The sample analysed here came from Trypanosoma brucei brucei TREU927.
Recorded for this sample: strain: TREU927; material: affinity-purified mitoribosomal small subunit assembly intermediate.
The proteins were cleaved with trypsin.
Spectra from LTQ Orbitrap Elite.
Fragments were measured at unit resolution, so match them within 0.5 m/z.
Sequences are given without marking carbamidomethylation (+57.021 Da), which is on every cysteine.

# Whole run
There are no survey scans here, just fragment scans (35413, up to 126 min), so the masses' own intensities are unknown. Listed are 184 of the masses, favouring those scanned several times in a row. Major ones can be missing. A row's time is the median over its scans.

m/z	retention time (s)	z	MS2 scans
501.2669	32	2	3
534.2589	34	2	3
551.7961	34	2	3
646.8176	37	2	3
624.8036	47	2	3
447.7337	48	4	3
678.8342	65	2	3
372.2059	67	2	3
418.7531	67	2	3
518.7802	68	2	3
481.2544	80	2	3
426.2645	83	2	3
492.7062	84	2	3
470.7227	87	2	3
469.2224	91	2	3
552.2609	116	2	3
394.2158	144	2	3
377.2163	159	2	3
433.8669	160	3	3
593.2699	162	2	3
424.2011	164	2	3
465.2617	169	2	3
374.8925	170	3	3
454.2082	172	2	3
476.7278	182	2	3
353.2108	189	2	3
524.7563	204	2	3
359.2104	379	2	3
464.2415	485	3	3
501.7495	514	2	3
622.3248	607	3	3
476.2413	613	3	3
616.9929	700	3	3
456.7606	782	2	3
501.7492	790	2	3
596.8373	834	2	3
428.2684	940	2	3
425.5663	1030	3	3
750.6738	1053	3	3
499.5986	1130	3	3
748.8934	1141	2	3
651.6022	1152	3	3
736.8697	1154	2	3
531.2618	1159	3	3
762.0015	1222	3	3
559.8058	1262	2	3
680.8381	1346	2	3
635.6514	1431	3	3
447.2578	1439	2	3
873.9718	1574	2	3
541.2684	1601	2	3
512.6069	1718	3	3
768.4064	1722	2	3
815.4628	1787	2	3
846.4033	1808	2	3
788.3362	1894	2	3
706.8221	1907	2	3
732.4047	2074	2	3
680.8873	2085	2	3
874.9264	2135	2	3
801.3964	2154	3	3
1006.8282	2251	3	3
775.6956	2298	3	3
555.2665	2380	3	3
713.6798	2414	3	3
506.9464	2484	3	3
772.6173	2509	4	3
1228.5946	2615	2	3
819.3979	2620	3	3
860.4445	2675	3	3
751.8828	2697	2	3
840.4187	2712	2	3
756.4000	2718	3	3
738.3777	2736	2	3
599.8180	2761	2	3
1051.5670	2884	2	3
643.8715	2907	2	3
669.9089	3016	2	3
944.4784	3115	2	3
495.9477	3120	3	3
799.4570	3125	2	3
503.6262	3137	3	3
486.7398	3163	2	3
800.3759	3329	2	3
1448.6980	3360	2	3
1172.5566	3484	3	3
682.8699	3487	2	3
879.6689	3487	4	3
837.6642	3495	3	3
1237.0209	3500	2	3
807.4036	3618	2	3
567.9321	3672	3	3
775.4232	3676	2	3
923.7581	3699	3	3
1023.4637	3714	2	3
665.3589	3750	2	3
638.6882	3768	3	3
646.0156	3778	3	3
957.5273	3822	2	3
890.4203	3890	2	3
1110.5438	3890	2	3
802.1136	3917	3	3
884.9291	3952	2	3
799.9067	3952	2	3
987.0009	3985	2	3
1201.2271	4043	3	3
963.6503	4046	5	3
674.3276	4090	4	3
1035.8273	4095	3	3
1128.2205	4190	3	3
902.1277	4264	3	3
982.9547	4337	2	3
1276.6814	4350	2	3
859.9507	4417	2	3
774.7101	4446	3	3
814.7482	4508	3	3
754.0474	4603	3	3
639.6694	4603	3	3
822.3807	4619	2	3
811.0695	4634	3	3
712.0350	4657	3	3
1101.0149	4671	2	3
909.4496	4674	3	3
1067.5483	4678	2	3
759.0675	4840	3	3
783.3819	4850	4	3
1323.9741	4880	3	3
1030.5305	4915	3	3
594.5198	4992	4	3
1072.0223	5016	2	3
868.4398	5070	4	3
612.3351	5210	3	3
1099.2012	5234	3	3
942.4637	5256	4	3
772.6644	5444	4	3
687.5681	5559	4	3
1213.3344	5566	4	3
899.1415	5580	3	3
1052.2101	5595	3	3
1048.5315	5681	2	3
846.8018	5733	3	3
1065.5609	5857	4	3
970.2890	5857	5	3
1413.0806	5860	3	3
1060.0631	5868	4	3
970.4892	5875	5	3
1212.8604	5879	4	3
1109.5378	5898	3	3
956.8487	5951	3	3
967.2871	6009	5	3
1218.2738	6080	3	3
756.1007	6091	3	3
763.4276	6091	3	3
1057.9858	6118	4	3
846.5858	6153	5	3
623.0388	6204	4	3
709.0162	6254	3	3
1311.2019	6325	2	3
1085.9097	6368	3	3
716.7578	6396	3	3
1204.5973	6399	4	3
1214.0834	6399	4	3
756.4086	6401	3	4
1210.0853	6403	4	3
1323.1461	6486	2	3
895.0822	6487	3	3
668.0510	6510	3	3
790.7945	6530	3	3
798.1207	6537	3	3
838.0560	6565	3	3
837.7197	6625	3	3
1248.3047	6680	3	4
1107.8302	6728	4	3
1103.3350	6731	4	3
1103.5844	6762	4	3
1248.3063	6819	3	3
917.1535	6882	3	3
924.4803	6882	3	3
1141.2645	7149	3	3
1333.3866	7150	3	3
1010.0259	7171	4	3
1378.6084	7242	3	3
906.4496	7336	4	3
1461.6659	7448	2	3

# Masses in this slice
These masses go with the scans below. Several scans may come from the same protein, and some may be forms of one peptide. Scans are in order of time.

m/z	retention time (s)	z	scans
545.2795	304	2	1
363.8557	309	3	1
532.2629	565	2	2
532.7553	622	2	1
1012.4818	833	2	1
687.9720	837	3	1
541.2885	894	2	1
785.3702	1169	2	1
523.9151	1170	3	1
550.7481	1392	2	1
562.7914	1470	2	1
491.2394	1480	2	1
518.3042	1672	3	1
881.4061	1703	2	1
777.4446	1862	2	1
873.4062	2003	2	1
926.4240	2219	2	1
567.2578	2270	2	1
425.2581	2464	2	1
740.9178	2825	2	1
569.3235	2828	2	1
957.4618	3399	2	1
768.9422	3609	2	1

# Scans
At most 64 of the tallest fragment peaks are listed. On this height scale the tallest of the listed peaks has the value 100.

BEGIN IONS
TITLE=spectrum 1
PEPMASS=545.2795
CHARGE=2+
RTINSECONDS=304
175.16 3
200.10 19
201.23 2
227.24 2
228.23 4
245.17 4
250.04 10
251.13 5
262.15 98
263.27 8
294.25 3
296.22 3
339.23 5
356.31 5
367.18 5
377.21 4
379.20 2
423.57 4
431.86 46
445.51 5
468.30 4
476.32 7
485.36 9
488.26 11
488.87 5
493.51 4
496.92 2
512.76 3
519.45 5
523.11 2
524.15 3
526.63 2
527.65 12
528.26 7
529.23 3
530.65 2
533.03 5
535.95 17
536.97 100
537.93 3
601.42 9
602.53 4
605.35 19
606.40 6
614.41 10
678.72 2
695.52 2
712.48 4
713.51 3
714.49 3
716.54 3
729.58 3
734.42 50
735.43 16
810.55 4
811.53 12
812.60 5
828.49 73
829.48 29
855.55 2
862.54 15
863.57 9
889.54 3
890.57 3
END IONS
Peak identities: 175.16: y1; 262.15: y2; 377.21: y3; 476.32: y4; 605.35: y5; 734.42: y6; 862.54: y7; 431.86: y7++; 488.26: y8++; 228.23: b2; 356.31: b3; 485.36: b4; 614.41: b5; 713.51: b6; 828.49: b7; 245.17: y2-NH3; 339.23: b3-NH3; 468.30: b4-NH3; 695.52: b6-H2O; 810.55: b7-H2O; 811.53: b7-NH3; 200.10: a2; 606.40: y5 isotope; 735.43: y6 isotope; 812.60: b7-NH3 isotope; 829.48: b7 isotope; 863.57: y7 isotope
Peptide candidates:
#1 NLKEEVDSR: 0.99
Source protein: Polyadenylate-binding protein (Tb09.211.0930, Q38E63)

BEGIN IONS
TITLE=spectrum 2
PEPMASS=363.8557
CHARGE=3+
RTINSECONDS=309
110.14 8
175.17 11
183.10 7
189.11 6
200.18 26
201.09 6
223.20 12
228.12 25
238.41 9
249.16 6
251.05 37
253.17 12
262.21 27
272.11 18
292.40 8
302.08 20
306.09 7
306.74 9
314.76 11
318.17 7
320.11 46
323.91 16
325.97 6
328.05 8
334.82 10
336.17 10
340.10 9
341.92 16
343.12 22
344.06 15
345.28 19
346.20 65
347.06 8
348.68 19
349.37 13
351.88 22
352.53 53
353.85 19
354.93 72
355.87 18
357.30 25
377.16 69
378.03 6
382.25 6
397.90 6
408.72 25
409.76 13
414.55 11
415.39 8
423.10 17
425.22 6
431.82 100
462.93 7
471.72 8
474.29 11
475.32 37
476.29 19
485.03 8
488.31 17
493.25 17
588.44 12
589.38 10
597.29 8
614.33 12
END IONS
Same neutral mass as scan 1, at another charge and at about the same time. Shared peaks include that scan's b2, b5, y1, y2, y3, y7++ and y8++.
Peak identities: 175.17: y1; 262.21: y2; 377.16: y3; 189.11: y3++; 431.82: y7++; 488.31: y8++; 325.97: y8+++; 228.12: b2; 614.33: b5; 357.30: b6++; 200.18: a2; 378.03: y3 isotope
Peptide candidates:
#1 NLKEEVDSR: 0.99
Source protein: Polyadenylate-binding protein (Tb09.211.0930, Q38E63)

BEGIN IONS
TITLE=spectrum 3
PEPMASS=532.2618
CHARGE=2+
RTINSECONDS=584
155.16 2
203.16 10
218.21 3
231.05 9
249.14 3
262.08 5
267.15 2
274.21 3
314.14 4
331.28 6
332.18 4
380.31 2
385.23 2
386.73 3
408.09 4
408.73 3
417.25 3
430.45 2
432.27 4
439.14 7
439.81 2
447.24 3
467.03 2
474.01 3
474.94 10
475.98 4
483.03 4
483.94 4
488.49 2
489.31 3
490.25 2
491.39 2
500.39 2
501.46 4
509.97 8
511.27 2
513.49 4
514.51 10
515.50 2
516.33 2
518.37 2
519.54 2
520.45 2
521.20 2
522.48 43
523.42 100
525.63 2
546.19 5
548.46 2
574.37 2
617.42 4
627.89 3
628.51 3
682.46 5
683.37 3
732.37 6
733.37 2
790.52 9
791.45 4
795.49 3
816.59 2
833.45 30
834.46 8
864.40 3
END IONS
Peak identities: 262.08: y2; 432.27: y4; 546.19: y5; 617.42: y6; 732.37: y7; 833.45: y8; 231.05: b2; 447.24: b4; 314.14: b3-H2O; 203.16: a2; 523.42: p-H2O++; 733.37: y7 isotope; 834.46: y8 isotope
Peptide candidates:
#1 VMTDANGISR: 0.99
Source protein: Polyadenylate-binding protein (Tb09.211.0930, Q38E63)

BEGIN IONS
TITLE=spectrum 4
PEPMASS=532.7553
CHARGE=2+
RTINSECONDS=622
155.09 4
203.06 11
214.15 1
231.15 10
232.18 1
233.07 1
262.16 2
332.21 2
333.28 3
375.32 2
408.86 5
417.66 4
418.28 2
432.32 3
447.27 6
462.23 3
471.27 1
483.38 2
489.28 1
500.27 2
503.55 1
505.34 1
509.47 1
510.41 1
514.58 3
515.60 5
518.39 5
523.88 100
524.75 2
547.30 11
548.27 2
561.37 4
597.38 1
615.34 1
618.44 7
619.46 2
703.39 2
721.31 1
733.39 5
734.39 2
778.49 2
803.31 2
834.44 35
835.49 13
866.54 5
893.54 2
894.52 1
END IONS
Against scan 3, this peptide measures about 0.99 Da heavier. Recurring here: that scan's b2, b4, y2 and y4.
Peak identities: 262.16: y2; 375.32: y3; 432.32: y4; 547.30: y5; 618.44: y6; 733.39: y7; 834.44: y8; 417.66: y8++; 483.38: y9++; 231.15: b2; 332.21: b3; 447.27: b4; 518.39: b5; 408.86: y8-H2O++; 203.06: a2; 523.88: p-H2O++; 548.27: y5 isotope; 619.46: y6 isotope; 734.39: y7 isotope; 835.49: y8 isotope
Peptide candidates:
#1 VMTDAN[Deamidated]GISR: 0.99
Source protein: Polyadenylate-binding protein (Tb09.211.0930, Q38E63)

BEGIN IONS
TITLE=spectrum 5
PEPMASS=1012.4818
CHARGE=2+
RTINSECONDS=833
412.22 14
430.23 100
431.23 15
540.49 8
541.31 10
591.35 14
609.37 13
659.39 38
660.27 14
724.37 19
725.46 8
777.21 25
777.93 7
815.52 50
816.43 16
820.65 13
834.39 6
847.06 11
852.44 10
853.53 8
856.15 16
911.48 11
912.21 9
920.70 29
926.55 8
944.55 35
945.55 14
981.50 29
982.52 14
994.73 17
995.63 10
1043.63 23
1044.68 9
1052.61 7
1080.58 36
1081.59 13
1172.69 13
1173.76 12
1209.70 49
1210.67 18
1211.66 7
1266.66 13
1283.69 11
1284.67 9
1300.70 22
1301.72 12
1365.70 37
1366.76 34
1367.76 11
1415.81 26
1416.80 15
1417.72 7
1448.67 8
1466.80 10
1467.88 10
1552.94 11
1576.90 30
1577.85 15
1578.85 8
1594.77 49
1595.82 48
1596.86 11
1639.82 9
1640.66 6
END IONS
Peak identities: 430.23: y4; 659.39: y6; 815.52: y8; 944.55: y9; 1043.63: y10; 1172.69: y11; 1300.70: y12; 1415.81: y13; 1552.94: y14; 777.21: y14++; 1639.82: y15; 820.65: y15++; 856.15: y16++; 920.70: y17++; 609.37: b6; 724.37: b7; 852.44: b8; 981.50: b9; 1080.58: b10; 1209.70: b11; 1266.66: b12; 1365.70: b13; 1466.80: b14; 1594.77: b15; 412.22: y4-H2O; 540.49: y5-H2O; 541.31: y5-NH3; 926.55: y9-H2O; 1283.69: y12-NH3; 591.35: b6-H2O; 834.39: b8-H2O; 1448.67: b14-H2O; 1052.61: a10; 431.23: y4 isotope; 660.27: y6 isotope; 725.46: b7 isotope; 816.43: y8 isotope; 945.55: y9 isotope; 982.52: b9 isotope; 1044.68: y10 isotope; 1081.59: b10 isotope; 1210.67: b11 isotope; 1284.67: y12-NH3 isotope; 1301.72: y12 isotope; 1366.76: b13 isotope; 1416.80: y13 isotope; 1467.88: b14 isotope; 1595.82: b15 isotope; 1640.66: y15 isotope
Peptide candidates:
#1 AIEASHDQEVEGVTQPGEK: 0.99
Source protein: Polyadenylate-binding protein (Tb09.211.0930, Q38E63)

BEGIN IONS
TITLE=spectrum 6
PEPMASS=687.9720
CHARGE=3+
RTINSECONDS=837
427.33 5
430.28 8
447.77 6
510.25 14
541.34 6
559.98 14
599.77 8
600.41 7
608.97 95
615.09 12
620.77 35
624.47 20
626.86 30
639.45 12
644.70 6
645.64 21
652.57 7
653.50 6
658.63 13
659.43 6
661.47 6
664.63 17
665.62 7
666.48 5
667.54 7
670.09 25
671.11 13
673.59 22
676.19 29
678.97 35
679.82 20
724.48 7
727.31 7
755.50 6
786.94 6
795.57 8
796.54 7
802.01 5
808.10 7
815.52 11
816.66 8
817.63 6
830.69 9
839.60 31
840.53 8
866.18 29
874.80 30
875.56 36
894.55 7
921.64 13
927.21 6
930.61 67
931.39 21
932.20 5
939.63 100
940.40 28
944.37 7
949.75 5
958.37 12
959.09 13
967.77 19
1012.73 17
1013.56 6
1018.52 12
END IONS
Against scan 5, this peptide measures about 37.95 Da heavier. The peaks in common include scan 5's b7, y4, y8 and y9. Shifted by that mass, divided by the ion's charge: scan 5's y15++ to 839.60, y16++ to 874.80, y17++ to 939.63.
Peak identities: 430.28: y4; 815.52: y8; 944.37: y9; 670.09: y12++; 727.31: y13++; 839.60: y15++; 874.80: y16++; 939.63: y17++; 626.86: y17+++; 664.63: y18+++; 724.48: b7; 510.25: b9++; 624.47: b11++; 958.37: b18++; 559.98: b10++ or y15+++
Peptide candidates:
#1 AIEASHDQEVEGVTQPGEK with a calcium ion in place of two protons (+37.947 Da); the site is not settled: 0.90
Source protein: Polyadenylate-binding protein (Tb09.211.0930, Q38E63)

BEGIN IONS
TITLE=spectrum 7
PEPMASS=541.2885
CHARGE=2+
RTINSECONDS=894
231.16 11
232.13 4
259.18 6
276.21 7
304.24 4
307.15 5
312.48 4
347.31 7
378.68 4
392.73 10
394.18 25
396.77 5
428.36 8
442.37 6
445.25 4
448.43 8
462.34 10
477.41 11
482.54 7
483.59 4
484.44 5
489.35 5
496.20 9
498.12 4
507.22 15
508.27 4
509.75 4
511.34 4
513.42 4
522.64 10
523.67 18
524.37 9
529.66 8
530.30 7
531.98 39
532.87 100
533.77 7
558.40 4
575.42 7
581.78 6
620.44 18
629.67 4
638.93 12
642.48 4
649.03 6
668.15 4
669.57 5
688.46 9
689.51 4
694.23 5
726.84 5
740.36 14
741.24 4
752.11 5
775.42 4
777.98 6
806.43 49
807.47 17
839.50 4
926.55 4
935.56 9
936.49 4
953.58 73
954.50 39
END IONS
Peak identities: 307.15: y2; 394.18: y3; 507.22: y4; 620.44: y5; 806.43: y7; 953.58: y8; 477.41: y8++; 276.21: b2; 462.34: b4; 575.42: b5; 688.46: b6; 775.42: b7; 935.56: b8; 489.35: y4-H2O; 259.18: b2-NH3; 445.25: b4-NH3; 558.40: b5-NH3; 531.98: p-H2O++; 508.27: y4 isotope; 689.51: b6 isotope; 807.47: y7 isotope; 954.50: y8 isotope
Peptide candidates:
#1 KFGEILSCK: 0.99
Source protein: Polyadenylate-binding protein (Tb09.211.0930, Q38E63)

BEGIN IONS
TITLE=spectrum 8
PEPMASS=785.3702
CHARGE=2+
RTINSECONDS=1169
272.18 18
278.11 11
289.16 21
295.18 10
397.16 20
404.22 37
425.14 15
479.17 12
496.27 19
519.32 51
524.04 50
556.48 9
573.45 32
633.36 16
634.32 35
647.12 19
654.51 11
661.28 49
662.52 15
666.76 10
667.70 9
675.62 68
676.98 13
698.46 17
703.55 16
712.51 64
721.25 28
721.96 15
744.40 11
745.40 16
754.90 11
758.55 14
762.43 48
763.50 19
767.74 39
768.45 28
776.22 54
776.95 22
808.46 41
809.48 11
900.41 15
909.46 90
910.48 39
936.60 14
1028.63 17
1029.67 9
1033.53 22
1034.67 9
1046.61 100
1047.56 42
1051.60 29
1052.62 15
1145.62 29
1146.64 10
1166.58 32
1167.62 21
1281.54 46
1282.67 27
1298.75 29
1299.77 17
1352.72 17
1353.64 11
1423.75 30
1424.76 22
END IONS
Peak identities: 289.16: y3; 404.22: y4; 519.32: y5; 634.32: y6; 762.43: y7; 909.46: y8; 1046.61: y9; 524.04: y9++; 1145.62: y10; 573.45: y10++; 647.12: y11++; 675.62: y12++; 278.11: b3; 425.14: b4; 661.28: b6; 808.46: b7; 936.60: b8; 1051.60: b9; 1166.58: b10; 1281.54: b11; 1352.72: b12; 676.98: b12++; 1423.75: b13; 712.51: b13++; 272.18: y3-NH3; 744.40: y7-H2O; 745.40: y7-NH3; 1033.53: b9-H2O; 397.16: a4; 496.27: a5; 633.36: a6; 776.22: p-H2O++; 763.50: y7 isotope; 809.48: b7 isotope; 910.48: y8 isotope; 1034.67: b9-H2O isotope; 1047.56: y9 isotope; 1052.62: b9 isotope; 1146.64: y10 isotope; 1167.62: b10 isotope; 1282.67: b11 isotope; 1353.64: b12 isotope; 1424.76: b13 isotope
Peptide candidates:
#1 GYGFVHFKDDDAAK: 0.99
Source protein: Polyadenylate-binding protein (Tb09.211.0930, Q38E63)

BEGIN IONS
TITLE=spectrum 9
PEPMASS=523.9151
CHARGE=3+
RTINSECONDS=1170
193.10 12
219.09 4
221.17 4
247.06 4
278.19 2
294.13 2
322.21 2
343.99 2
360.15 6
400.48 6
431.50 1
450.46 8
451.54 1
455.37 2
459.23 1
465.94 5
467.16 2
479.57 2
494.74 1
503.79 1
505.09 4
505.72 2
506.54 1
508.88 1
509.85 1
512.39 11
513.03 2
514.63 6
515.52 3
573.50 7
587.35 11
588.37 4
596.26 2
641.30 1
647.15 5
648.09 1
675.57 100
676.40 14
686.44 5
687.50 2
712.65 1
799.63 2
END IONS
The same neutral mass as scan 8, at another charge and at about the same time. Shared peaks include that scan's y10++, y11++ and y12++.
Peak identities: 455.37: y8++; 573.50: y10++; 647.15: y11++; 675.57: y12++; 505.09: y13+++; 221.17: b2; 193.10: a2
Peptide candidates:
#1 GYGFVHFKDDDAAK: 0.99
Source protein: Polyadenylate-binding protein (Tb09.211.0930, Q38E63)

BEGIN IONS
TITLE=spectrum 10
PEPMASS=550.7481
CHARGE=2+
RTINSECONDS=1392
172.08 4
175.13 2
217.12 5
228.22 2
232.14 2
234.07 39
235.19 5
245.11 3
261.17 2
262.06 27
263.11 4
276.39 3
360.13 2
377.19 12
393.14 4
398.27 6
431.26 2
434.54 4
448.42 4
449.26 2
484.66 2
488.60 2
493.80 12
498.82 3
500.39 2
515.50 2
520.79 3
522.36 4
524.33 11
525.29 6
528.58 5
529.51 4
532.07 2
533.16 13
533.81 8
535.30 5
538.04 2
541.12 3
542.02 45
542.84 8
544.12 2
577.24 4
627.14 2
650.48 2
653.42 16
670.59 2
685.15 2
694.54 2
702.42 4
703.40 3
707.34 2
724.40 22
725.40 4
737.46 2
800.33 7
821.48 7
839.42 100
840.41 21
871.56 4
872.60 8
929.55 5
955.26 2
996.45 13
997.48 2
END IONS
Peak identities: 524.33: y4; 653.42: y5; 724.40: y6; 839.42: y7; 493.80: y8++; 262.06: b2; 577.24: b5; 821.48: y7-H2O; 245.11: b2-NH3; 431.26: b4-NH3; 234.07: a2; 377.19: b3 or y3; 542.02: p-H2O++; 725.40: y6 isotope; 840.41: y7 isotope
Peptide candidates:
#1 NFDAEFTEK: 0.99
Source protein: Polyadenylate-binding protein (Tb09.211.0930, Q38E63)

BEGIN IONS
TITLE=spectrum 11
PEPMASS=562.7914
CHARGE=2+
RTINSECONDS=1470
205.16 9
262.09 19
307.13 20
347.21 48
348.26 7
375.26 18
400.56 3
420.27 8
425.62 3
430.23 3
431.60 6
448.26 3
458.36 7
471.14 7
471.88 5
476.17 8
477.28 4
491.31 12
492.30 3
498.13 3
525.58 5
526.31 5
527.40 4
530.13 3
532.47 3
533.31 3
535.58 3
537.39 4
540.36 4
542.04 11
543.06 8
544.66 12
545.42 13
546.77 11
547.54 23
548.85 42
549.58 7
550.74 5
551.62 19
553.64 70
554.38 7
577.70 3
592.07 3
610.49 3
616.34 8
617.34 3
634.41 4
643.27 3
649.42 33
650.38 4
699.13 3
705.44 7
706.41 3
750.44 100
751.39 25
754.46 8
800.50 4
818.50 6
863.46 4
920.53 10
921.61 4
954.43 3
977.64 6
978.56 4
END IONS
Peak identities: 307.13: y2; 420.27: y3; 491.31: y4; 649.42: y6; 750.44: y7; 863.46: y8; 920.53: y9; 977.64: y10; 205.16: b2; 262.09: b3; 375.26: b4; 634.41: b7; 705.44: b8; 818.50: b9; 978.56: b10; 458.36: b5-H2O; 616.34: b7-H2O; 800.50: b9-H2O; 347.21: a4; 448.26: a5; 545.42: b6-H2O or y5-NH3; 553.64: p-H2O++; 492.30: y4 isotope; 617.34: b7-H2O isotope; 650.38: y6 isotope; 706.41: b8 isotope; 751.39: y7 isotope; 921.61: y9 isotope
Peptide candidates:
#1 FGGITSAAICK: 0.99
Source protein: Polyadenylate-binding protein (Tb09.211.0930, Q38E63)

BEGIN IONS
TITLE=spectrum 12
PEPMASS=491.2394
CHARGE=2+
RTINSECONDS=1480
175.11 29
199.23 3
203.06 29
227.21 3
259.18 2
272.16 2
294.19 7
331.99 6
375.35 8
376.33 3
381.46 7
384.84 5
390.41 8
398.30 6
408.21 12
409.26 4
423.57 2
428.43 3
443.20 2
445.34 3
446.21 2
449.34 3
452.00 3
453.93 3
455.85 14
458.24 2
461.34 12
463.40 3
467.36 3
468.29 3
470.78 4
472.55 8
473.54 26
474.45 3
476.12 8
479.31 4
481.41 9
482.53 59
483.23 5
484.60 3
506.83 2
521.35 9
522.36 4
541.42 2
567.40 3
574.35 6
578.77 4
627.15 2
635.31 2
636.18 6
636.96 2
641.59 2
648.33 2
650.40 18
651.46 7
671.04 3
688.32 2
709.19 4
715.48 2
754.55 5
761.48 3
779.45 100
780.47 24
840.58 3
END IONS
Peak identities: 294.19: y2; 408.21: y3; 521.35: y4; 650.40: y5; 779.45: y6; 455.85: y7++; 203.06: b2; 461.34: b4; 574.35: b5; 688.32: b6; 761.48: y6-H2O; 443.20: b4-H2O; 175.11: a2; 482.53: p-H2O++; 409.26: y3 isotope; 522.36: y4 isotope; 651.46: y5 isotope; 780.47: y6 isotope
Peptide candidates:
#1 AMEELNFK: 0.99
Source protein: Polyadenylate-binding protein (Tb09.211.0930, Q38E63)

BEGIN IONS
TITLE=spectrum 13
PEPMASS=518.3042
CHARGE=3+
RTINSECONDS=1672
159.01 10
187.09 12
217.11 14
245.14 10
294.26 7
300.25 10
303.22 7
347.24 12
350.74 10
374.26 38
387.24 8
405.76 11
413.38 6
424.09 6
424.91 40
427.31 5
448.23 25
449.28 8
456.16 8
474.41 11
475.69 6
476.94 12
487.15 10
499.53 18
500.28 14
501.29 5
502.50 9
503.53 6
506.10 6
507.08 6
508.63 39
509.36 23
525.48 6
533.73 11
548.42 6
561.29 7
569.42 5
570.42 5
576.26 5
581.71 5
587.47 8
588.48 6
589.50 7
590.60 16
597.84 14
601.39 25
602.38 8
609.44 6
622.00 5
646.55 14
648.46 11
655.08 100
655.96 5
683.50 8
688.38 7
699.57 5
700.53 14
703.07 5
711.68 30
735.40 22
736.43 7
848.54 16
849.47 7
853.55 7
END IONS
Peak identities: 303.22: y2; 374.26: y3; 487.15: y4; 601.39: y5; 700.53: y6; 350.74: y6++; 569.42: y10++; 597.84: y11++; 655.08: y12++; 711.68: y13++; 245.14: b2; 853.55: b8; 427.31: b8++; 476.94: b9++; 533.73: b10++; 590.60: b11++; 217.11: a2; 602.38: y5 isotope
Peptide candidates:
#1 MLNGKPLVVNIAQR: 0.99
Source protein: Polyadenylate-binding protein (Tb09.211.0930, Q38E63)

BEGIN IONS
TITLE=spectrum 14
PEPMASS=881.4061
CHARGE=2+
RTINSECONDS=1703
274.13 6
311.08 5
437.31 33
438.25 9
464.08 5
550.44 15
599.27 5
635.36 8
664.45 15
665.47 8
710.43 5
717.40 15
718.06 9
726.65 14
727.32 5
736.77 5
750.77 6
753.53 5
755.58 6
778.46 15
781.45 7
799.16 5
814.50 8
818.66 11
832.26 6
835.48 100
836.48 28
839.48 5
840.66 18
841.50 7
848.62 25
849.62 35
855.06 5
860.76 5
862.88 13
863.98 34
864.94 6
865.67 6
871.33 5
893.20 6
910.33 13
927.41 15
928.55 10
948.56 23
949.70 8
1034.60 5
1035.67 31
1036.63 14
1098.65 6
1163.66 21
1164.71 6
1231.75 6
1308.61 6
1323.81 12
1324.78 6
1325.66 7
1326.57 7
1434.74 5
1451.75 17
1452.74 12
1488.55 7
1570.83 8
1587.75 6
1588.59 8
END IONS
Peak identities: 274.13: y2; 437.31: y3; 550.44: y4; 664.45: y5; 778.46: y6; 835.48: y7; 948.56: y8; 1035.67: y9; 1163.66: y10; 1323.81: y11; 1451.75: y12; 726.65: y12++; 311.08: b2; 599.27: b4; 727.32: b5; 814.50: b6; 927.41: b7; 1325.66: b11; 1488.55: b12; 1587.75: b13; 1434.74: y12-NH3; 717.40: y12-H2O++; 910.33: b7-NH3; 1308.61: b11-NH3; 1570.83: b13-NH3; 438.25: y3 isotope; 665.47: y5 isotope; 836.48: y7 isotope; 928.55: b7 isotope; 949.70: y8 isotope; 1036.63: y9 isotope; 1164.71: y10 isotope; 1324.78: y11 isotope; 1326.57: b11 isotope; 1452.74: y12 isotope
Peptide candidates:
#1 YM[Oxidation]QCQSLGNNLYVR: 0.99
Source protein: Polyadenylate-binding protein (Tb09.211.0930, Q38E63)

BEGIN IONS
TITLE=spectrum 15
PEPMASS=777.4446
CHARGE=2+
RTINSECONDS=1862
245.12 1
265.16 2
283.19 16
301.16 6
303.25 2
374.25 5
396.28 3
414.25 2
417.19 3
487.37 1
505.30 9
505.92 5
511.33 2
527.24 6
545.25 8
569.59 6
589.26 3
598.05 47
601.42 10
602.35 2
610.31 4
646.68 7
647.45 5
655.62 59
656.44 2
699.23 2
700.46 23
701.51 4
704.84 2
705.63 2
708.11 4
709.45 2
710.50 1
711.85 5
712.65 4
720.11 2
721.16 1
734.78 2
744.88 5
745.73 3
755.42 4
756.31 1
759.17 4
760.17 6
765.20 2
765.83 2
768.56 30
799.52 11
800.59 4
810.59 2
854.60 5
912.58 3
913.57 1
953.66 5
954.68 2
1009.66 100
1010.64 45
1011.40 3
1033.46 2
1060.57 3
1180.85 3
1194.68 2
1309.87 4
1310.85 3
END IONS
Relative to scan 13, the neutral mass is about 0.98 Da heavier. Recurring here: that scan's y2, y3, y4, y5, y6, y10++ and y11++.
Peak identities: 303.25: y2; 374.25: y3; 487.37: y4; 601.42: y5; 700.46: y6; 799.52: y7; 912.58: y8; 1009.66: y9; 505.30: y9++; 569.59: y10++; 1194.68: y11; 598.05: y11++; 1309.87: y12; 655.62: y12++; 417.19: b4; 545.25: b5; 755.42: b7; 854.60: b8; 953.66: b9; 1180.85: b11; 527.24: b5-H2O; 768.56: p-H2O++; 602.35: y5 isotope; 701.51: y6 isotope; 756.31: b7 isotope; 800.59: y7 isotope; 913.57: y8 isotope; 954.68: b9 isotope; 1010.64: y9 isotope; 1310.85: y12 isotope
Peptide candidates:
#1 MLN[Deamidated]GKPLVVNIAQR: 0.99
Source protein: Polyadenylate-binding protein (Tb09.211.0930, Q38E63)

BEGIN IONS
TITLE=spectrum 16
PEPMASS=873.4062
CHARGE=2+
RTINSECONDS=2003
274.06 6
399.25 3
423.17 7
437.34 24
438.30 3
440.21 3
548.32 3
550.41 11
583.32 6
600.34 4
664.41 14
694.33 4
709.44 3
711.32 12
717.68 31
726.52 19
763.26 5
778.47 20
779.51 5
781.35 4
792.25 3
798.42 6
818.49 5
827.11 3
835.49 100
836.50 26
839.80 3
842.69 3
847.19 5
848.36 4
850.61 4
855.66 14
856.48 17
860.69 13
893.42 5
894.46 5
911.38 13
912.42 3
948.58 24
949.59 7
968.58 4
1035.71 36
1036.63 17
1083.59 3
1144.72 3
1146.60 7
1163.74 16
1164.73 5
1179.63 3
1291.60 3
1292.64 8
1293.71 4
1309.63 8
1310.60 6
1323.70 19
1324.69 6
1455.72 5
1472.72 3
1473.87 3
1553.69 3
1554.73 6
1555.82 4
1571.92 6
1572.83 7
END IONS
Relative to scan 14, this peptide measures about 16.00 Da lighter. Shared peaks include that scan's y5, y6, y7, y8, y9, y10, y11 and y12++. Moved by the same mass: scan 14's b4 to 583.32, b5 to 711.32, b6 to 798.42, b7 to 911.38, b11 to 1309.63.
Peak identities: 437.34: y3; 550.41: y4; 664.41: y5; 778.47: y6; 835.49: y7; 948.58: y8; 1035.71: y9; 1163.74: y10; 1323.70: y11; 726.52: y12++; 423.17: b3; 583.32: b4; 711.32: b5; 798.42: b6; 911.38: b7; 968.58: b8; 1309.63: b11; 1472.72: b12; 818.49: y7-NH3; 1146.60: y10-NH3; 717.68: y12-H2O++; 694.33: b5-NH3; 781.35: b6-NH3; 893.42: b7-H2O; 894.46: b7-NH3; 1179.63: b10-NH3; 1291.60: b11-H2O; 1292.64: b11-NH3; 1455.72: b12-NH3; 1553.69: b13-H2O; 1554.73: b13-NH3; 438.30: y3 isotope; 779.51: y6 isotope; 836.50: y7 isotope; 912.42: b7 isotope; 949.59: y8 isotope; 1036.63: y9 isotope; 1164.73: y10 isotope; 1293.71: b11-NH3 isotope; 1310.60: b11 isotope; 1324.69: y11 isotope; 1473.87: b12 isotope; 1555.82: b13-NH3 isotope
Peptide candidates:
#1 YMQCQSLGNNLYVR: 0.99
Source protein: Polyadenylate-binding protein (Tb09.211.0930, Q38E63)

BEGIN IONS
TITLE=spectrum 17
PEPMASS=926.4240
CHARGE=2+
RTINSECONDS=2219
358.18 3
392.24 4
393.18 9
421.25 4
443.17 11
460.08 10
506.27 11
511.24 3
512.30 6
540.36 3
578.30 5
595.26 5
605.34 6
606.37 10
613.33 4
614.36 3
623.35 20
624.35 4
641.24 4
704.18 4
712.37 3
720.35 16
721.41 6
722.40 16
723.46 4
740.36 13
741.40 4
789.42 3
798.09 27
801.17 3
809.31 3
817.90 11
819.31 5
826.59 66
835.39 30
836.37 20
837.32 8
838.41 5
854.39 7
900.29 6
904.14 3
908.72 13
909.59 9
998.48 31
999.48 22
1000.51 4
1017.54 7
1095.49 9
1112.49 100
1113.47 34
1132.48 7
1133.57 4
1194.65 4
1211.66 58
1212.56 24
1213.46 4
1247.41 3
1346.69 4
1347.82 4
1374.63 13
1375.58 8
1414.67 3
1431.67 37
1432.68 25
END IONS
Peak identities: 392.24: y4; 506.27: y5; 605.34: y6; 720.35: y7; 835.39: y8; 998.48: y9; 1112.49: y10; 1211.66: y11; 606.37: y11++; 1374.63: y12; 1431.67: y13; 798.09: y14++; 826.59: y15++; 421.25: b4; 641.24: b6; 740.36: b7; 854.39: b8; 1017.54: b9; 1132.48: b10; 1247.41: b11; 1346.69: b12; 1095.49: y10-NH3; 1414.67: y13-NH3; 460.08: b5-H2O; 623.35: b6-H2O; 722.40: b7-H2O; 393.18: a4; 613.33: a6; 712.37: a7; 624.35: b6-H2O isotope; 721.41: y7 isotope; 723.46: b7-H2O isotope; 741.40: b7 isotope; 1113.47: y10 isotope; 1133.57: b10 isotope; 1212.56: y11 isotope; 1347.82: b12 isotope; 1375.58: y12 isotope; 1432.68: y13 isotope
Peptide candidates:
#1 SLGYGYVNYDDVNSASK: 0.99
Source protein: Polyadenylate-binding protein (Tb09.211.0930, Q38E63)

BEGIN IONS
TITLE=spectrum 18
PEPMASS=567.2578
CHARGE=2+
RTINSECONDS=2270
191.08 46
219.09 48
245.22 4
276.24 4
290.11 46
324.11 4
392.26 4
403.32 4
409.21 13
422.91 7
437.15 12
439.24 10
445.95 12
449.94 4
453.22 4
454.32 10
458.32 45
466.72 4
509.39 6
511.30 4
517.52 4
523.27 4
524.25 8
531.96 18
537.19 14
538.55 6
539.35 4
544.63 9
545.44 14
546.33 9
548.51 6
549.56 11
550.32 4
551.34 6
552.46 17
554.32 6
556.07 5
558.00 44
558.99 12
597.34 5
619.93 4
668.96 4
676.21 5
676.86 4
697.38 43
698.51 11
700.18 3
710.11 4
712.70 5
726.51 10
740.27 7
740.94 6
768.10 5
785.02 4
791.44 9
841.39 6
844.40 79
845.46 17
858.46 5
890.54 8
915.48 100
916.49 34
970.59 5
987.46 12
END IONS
Peak identities: 276.24: y2; 537.19: y4; 697.38: y5; 844.40: y6; 915.48: y7; 458.32: y7++; 531.96: y8++; 219.09: b2; 290.11: b3; 437.15: b4; 597.34: b5; 858.46: b7; 987.46: b8; 841.39: b7-NH3; 191.08: a2; 409.21: a4; 558.00: p-H2O++; 698.51: y5 isotope; 845.46: y6 isotope; 916.49: y7 isotope
Peptide candidates:
#1 AFAFCNFEK: 0.99
Source protein: Polyadenylate-binding protein (Tb09.211.0930, Q38E63)

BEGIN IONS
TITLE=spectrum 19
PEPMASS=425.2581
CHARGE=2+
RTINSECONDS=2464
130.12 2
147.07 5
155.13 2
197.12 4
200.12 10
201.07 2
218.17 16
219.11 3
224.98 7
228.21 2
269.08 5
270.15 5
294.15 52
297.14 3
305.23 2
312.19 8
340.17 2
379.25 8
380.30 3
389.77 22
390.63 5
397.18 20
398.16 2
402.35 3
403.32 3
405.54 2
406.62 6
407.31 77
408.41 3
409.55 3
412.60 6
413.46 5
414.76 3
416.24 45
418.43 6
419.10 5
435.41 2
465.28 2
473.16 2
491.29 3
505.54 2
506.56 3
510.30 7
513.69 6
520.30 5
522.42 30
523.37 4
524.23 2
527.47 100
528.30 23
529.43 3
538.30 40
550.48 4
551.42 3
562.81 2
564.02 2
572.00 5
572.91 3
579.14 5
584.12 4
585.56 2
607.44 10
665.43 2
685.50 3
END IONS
Peak identities: 147.07: y1; 294.15: y2; 407.31: y3; 520.30: y4; 607.44: y5; 312.19: b3-H2O; 538.30: b5-H2O; 685.50: b6-H2O; 416.24: p-H2O++; 408.41: y3 isotope
Peptide candidates:
#1 ELSLIFK: 0.98
Source protein: Polyadenylate-binding protein (Tb09.211.0930, Q38E63)

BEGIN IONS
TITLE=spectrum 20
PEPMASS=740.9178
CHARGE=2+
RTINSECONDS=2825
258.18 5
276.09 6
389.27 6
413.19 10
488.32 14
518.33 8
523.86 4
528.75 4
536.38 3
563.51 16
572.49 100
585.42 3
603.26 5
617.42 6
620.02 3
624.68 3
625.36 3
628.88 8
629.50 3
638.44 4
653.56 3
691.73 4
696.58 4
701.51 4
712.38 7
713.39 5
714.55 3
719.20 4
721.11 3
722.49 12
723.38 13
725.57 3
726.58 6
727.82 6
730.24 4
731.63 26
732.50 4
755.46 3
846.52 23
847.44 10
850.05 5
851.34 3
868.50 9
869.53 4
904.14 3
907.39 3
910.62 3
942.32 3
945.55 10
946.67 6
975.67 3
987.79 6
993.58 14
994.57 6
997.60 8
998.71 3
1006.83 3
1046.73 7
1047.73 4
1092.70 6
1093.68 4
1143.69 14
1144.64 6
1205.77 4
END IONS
Peak identities: 276.09: y2; 389.27: y3; 488.32: y4; 731.63: y6; 846.52: y7; 945.55: y8; 1046.73: y9; 523.86: y9++; 1143.69: y10; 572.49: y10++; 628.88: y11++; 536.38: b5; 993.58: b9; 1092.70: b10; 1205.77: b11; 258.18: y2-H2O; 585.42: y5-H2O; 563.51: y10-H2O++; 518.33: b5-H2O; 617.42: b6-H2O; 975.67: b9-H2O; 722.49: a7; 847.44: y7 isotope; 946.67: y8 isotope; 994.57: b9 isotope; 1047.73: y9 isotope; 1093.68: b10 isotope; 1144.64: y10 isotope
Peptide candidates:
#1 [Gln->pyro-Glu]-QLLPTVDKDVIEK: 0.99
Source protein: Polyadenylate-binding protein (Tb09.211.0930, Q38E63)

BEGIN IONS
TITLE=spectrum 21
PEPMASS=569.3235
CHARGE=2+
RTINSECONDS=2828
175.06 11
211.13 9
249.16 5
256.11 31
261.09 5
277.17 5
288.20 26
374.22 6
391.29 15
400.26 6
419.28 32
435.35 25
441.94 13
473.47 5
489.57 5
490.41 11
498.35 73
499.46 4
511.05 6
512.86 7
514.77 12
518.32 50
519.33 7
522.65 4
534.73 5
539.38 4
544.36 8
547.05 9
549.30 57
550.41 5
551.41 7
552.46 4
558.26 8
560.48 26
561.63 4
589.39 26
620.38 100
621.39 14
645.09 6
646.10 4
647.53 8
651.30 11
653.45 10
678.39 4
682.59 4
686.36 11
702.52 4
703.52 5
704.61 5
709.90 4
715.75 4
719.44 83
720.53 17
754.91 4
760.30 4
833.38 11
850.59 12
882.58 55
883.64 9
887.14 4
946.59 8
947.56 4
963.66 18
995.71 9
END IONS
Peak identities: 175.06: y1; 288.20: y2; 435.35: y3; 549.30: y4; 620.38: y5; 719.44: y6; 882.58: y7; 441.94: y7++; 995.71: y8; 498.35: y8++; 256.11: b3; 419.28: b4; 518.32: b5; 589.39: b6; 703.52: b7; 850.59: b8; 963.66: b9; 686.36: b7-NH3; 833.38: b8-NH3; 946.59: b9-NH3; 391.29: a4; 560.48: p-H2O++; 519.33: b5 isotope; 550.41: y4 isotope; 621.39: y5 isotope; 720.53: y6 isotope; 883.64: y7 isotope; 947.56: b9-NH3 isotope
Peptide candidates:
#1 AALYVANFIR: 0.99
Source protein: Polyadenylate-binding protein (Tb09.211.0930, Q38E63)

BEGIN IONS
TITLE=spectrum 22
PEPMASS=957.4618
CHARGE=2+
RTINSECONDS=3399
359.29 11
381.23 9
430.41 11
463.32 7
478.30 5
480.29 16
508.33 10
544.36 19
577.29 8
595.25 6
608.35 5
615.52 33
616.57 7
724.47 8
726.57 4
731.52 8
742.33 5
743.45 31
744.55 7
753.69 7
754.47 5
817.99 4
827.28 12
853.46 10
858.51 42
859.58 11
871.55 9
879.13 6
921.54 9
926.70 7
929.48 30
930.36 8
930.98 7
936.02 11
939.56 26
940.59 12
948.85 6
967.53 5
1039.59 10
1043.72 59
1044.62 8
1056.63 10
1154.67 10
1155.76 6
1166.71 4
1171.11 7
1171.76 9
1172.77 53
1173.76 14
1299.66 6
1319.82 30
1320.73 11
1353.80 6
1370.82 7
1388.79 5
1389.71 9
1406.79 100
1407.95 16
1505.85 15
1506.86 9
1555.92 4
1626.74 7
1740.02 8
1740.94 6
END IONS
Peak identities: 359.29: y3; 430.41: y4; 544.36: y5; 615.52: y6; 743.45: y7; 858.51: y8; 929.48: y9; 1043.72: y10; 1172.77: y11; 1319.82: y12; 1406.79: y13; 1505.85: y14; 753.69: y14++; 827.28: y15++; 508.33: b5; 595.25: b6; 742.33: b7; 871.55: b8; 1056.63: b10; 1171.76: b11; 1299.66: b12; 1370.82: b13; 1555.92: b15; 1626.74: b16; 1740.02: b17; 726.57: y7-NH3; 1388.79: y13-H2O; 1389.71: y13-NH3; 817.99: y15-H2O++; 577.29: b6-H2O; 724.47: b7-H2O; 853.46: b8-H2O; 967.53: b9-H2O; 1039.59: b10-NH3; 1353.80: b13-NH3; 381.23: a4; 480.29: a5; 1154.67: b11-NH3 or y11-H2O; 616.57: y6 isotope; 744.55: y7 isotope; 859.58: y8 isotope; 930.36: y9 isotope; 1044.62: y10 isotope; 1173.76: y11 isotope; 1320.73: y12 isotope; 1407.95: y13 isotope; 1506.86: y14 isotope; 1740.94: b17 isotope
Peptide candidates:
#1 GFGFVSFENADQANAALR: 0.99
Source protein: Polyadenylate-binding protein (Tb09.211.0930, Q38E63)

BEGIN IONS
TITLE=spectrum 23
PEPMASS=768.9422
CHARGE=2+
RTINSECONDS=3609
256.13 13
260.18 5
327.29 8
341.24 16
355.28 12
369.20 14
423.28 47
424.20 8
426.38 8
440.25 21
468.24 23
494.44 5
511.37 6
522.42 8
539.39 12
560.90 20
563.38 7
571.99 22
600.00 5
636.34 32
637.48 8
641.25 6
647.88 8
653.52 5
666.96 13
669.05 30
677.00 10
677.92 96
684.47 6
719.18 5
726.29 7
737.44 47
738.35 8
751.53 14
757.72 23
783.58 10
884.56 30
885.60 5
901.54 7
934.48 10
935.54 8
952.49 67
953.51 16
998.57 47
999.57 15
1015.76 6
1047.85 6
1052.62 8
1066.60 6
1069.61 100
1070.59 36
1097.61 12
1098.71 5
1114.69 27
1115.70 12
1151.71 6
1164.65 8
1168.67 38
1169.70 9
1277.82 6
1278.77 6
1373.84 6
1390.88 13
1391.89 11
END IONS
Peak identities: 260.18: y2; 423.28: y3; 522.42: y4; 636.34: y5; 737.44: y6; 884.56: y7; 998.57: y8; 1069.61: y9; 1168.67: y10; 677.00: y12++; 256.13: b3; 369.20: b4; 468.24: b5; 539.39: b6; 653.52: b7; 901.54: b9; 1015.76: b10; 1114.69: b11; 1277.82: b12; 1390.88: b13; 1052.62: y9-NH3; 1151.71: y10-NH3; 1097.61: b11-NH3; 1373.84: b13-NH3; 341.24: a4; 440.25: a5; 511.37: a6; 424.20: y3 isotope; 637.48: y5 isotope; 738.35: y6 isotope; 885.60: y7 isotope; 999.57: y8 isotope; 1070.59: y9 isotope; 1098.71: b11-NH3 isotope; 1115.70: b11 isotope; 1169.70: y10 isotope; 1278.77: b12 isotope; 1391.89: b13 isotope
Peptide candidates:
#1 LAALVANFTNVYIK: 0.99
Source protein: Polyadenylate-binding protein (Tb09.211.0930, Q38E63)

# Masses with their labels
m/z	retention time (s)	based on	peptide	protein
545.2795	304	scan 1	NLKEEVDSR	Polyadenylate-binding protein (Q38E63)
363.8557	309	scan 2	NLKEEVDSR	Polyadenylate-binding protein (Q38E63)
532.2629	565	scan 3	VMTDANGISR	Polyadenylate-binding protein (Q38E63)
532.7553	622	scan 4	VMTDAN[Deamidated]GISR	Polyadenylate-binding protein (Q38E63)
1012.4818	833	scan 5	AIEASHDQEVEGVTQPGEK	Polyadenylate-binding protein (Q38E63)
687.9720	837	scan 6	AIEASHDQEVEGVTQPGEK + a calcium ion in place of two protons (+37.947 Da) (site open)	Polyadenylate-binding protein (Q38E63)
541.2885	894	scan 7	KFGEILSCK	Polyadenylate-binding protein (Q38E63)
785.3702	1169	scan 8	GYGFVHFKDDDAAK	Polyadenylate-binding protein (Q38E63)
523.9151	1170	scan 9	GYGFVHFKDDDAAK	Polyadenylate-binding protein (Q38E63)
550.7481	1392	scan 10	NFDAEFTEK	Polyadenylate-binding protein (Q38E63)
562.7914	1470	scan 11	FGGITSAAICK	Polyadenylate-binding protein (Q38E63)
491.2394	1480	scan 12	AMEELNFK	Polyadenylate-binding protein (Q38E63)
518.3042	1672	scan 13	MLNGKPLVVNIAQR	Polyadenylate-binding protein (Q38E63)
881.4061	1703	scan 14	YM[Oxidation]QCQSLGNNLYVR	Polyadenylate-binding protein (Q38E63)
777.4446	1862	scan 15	MLN[Deamidated]GKPLVVNIAQR	Polyadenylate-binding protein (Q38E63)
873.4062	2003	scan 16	YMQCQSLGNNLYVR	Polyadenylate-binding protein (Q38E63)
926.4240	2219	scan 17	SLGYGYVNYDDVNSASK	Polyadenylate-binding protein (Q38E63)
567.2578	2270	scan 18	AFAFCNFEK	Polyadenylate-binding protein (Q38E63)
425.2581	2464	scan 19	ELSLIFK	Polyadenylate-binding protein (Q38E63)
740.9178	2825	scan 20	[Gln->pyro-Glu]-QLLPTVDKDVIEK	Polyadenylate-binding protein (Q38E63)
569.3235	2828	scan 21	AALYVANFIR	Polyadenylate-binding protein (Q38E63)
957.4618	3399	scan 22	GFGFVSFENADQANAALR	Polyadenylate-binding protein (Q38E63)
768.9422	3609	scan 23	LAALVANFTNVYIK	Polyadenylate-binding protein (Q38E63)

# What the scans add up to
- Scans 1, 2, 3, 4, 5, 6, 7, 8, 9, 10, 11, 12, 13, 14, 15, 16, 17, 18, 19, 20, 21, 22 and 23: 17 peptides of Polyadenylate-binding protein (Tb09.211.0930, Q38E63). These scans cover residues 61-85, 115-139, 150-163, 181-190, 195-221, 226-236, 242-250, 257-275, 295-317, 334-361 and 367-380 of its 566 residues.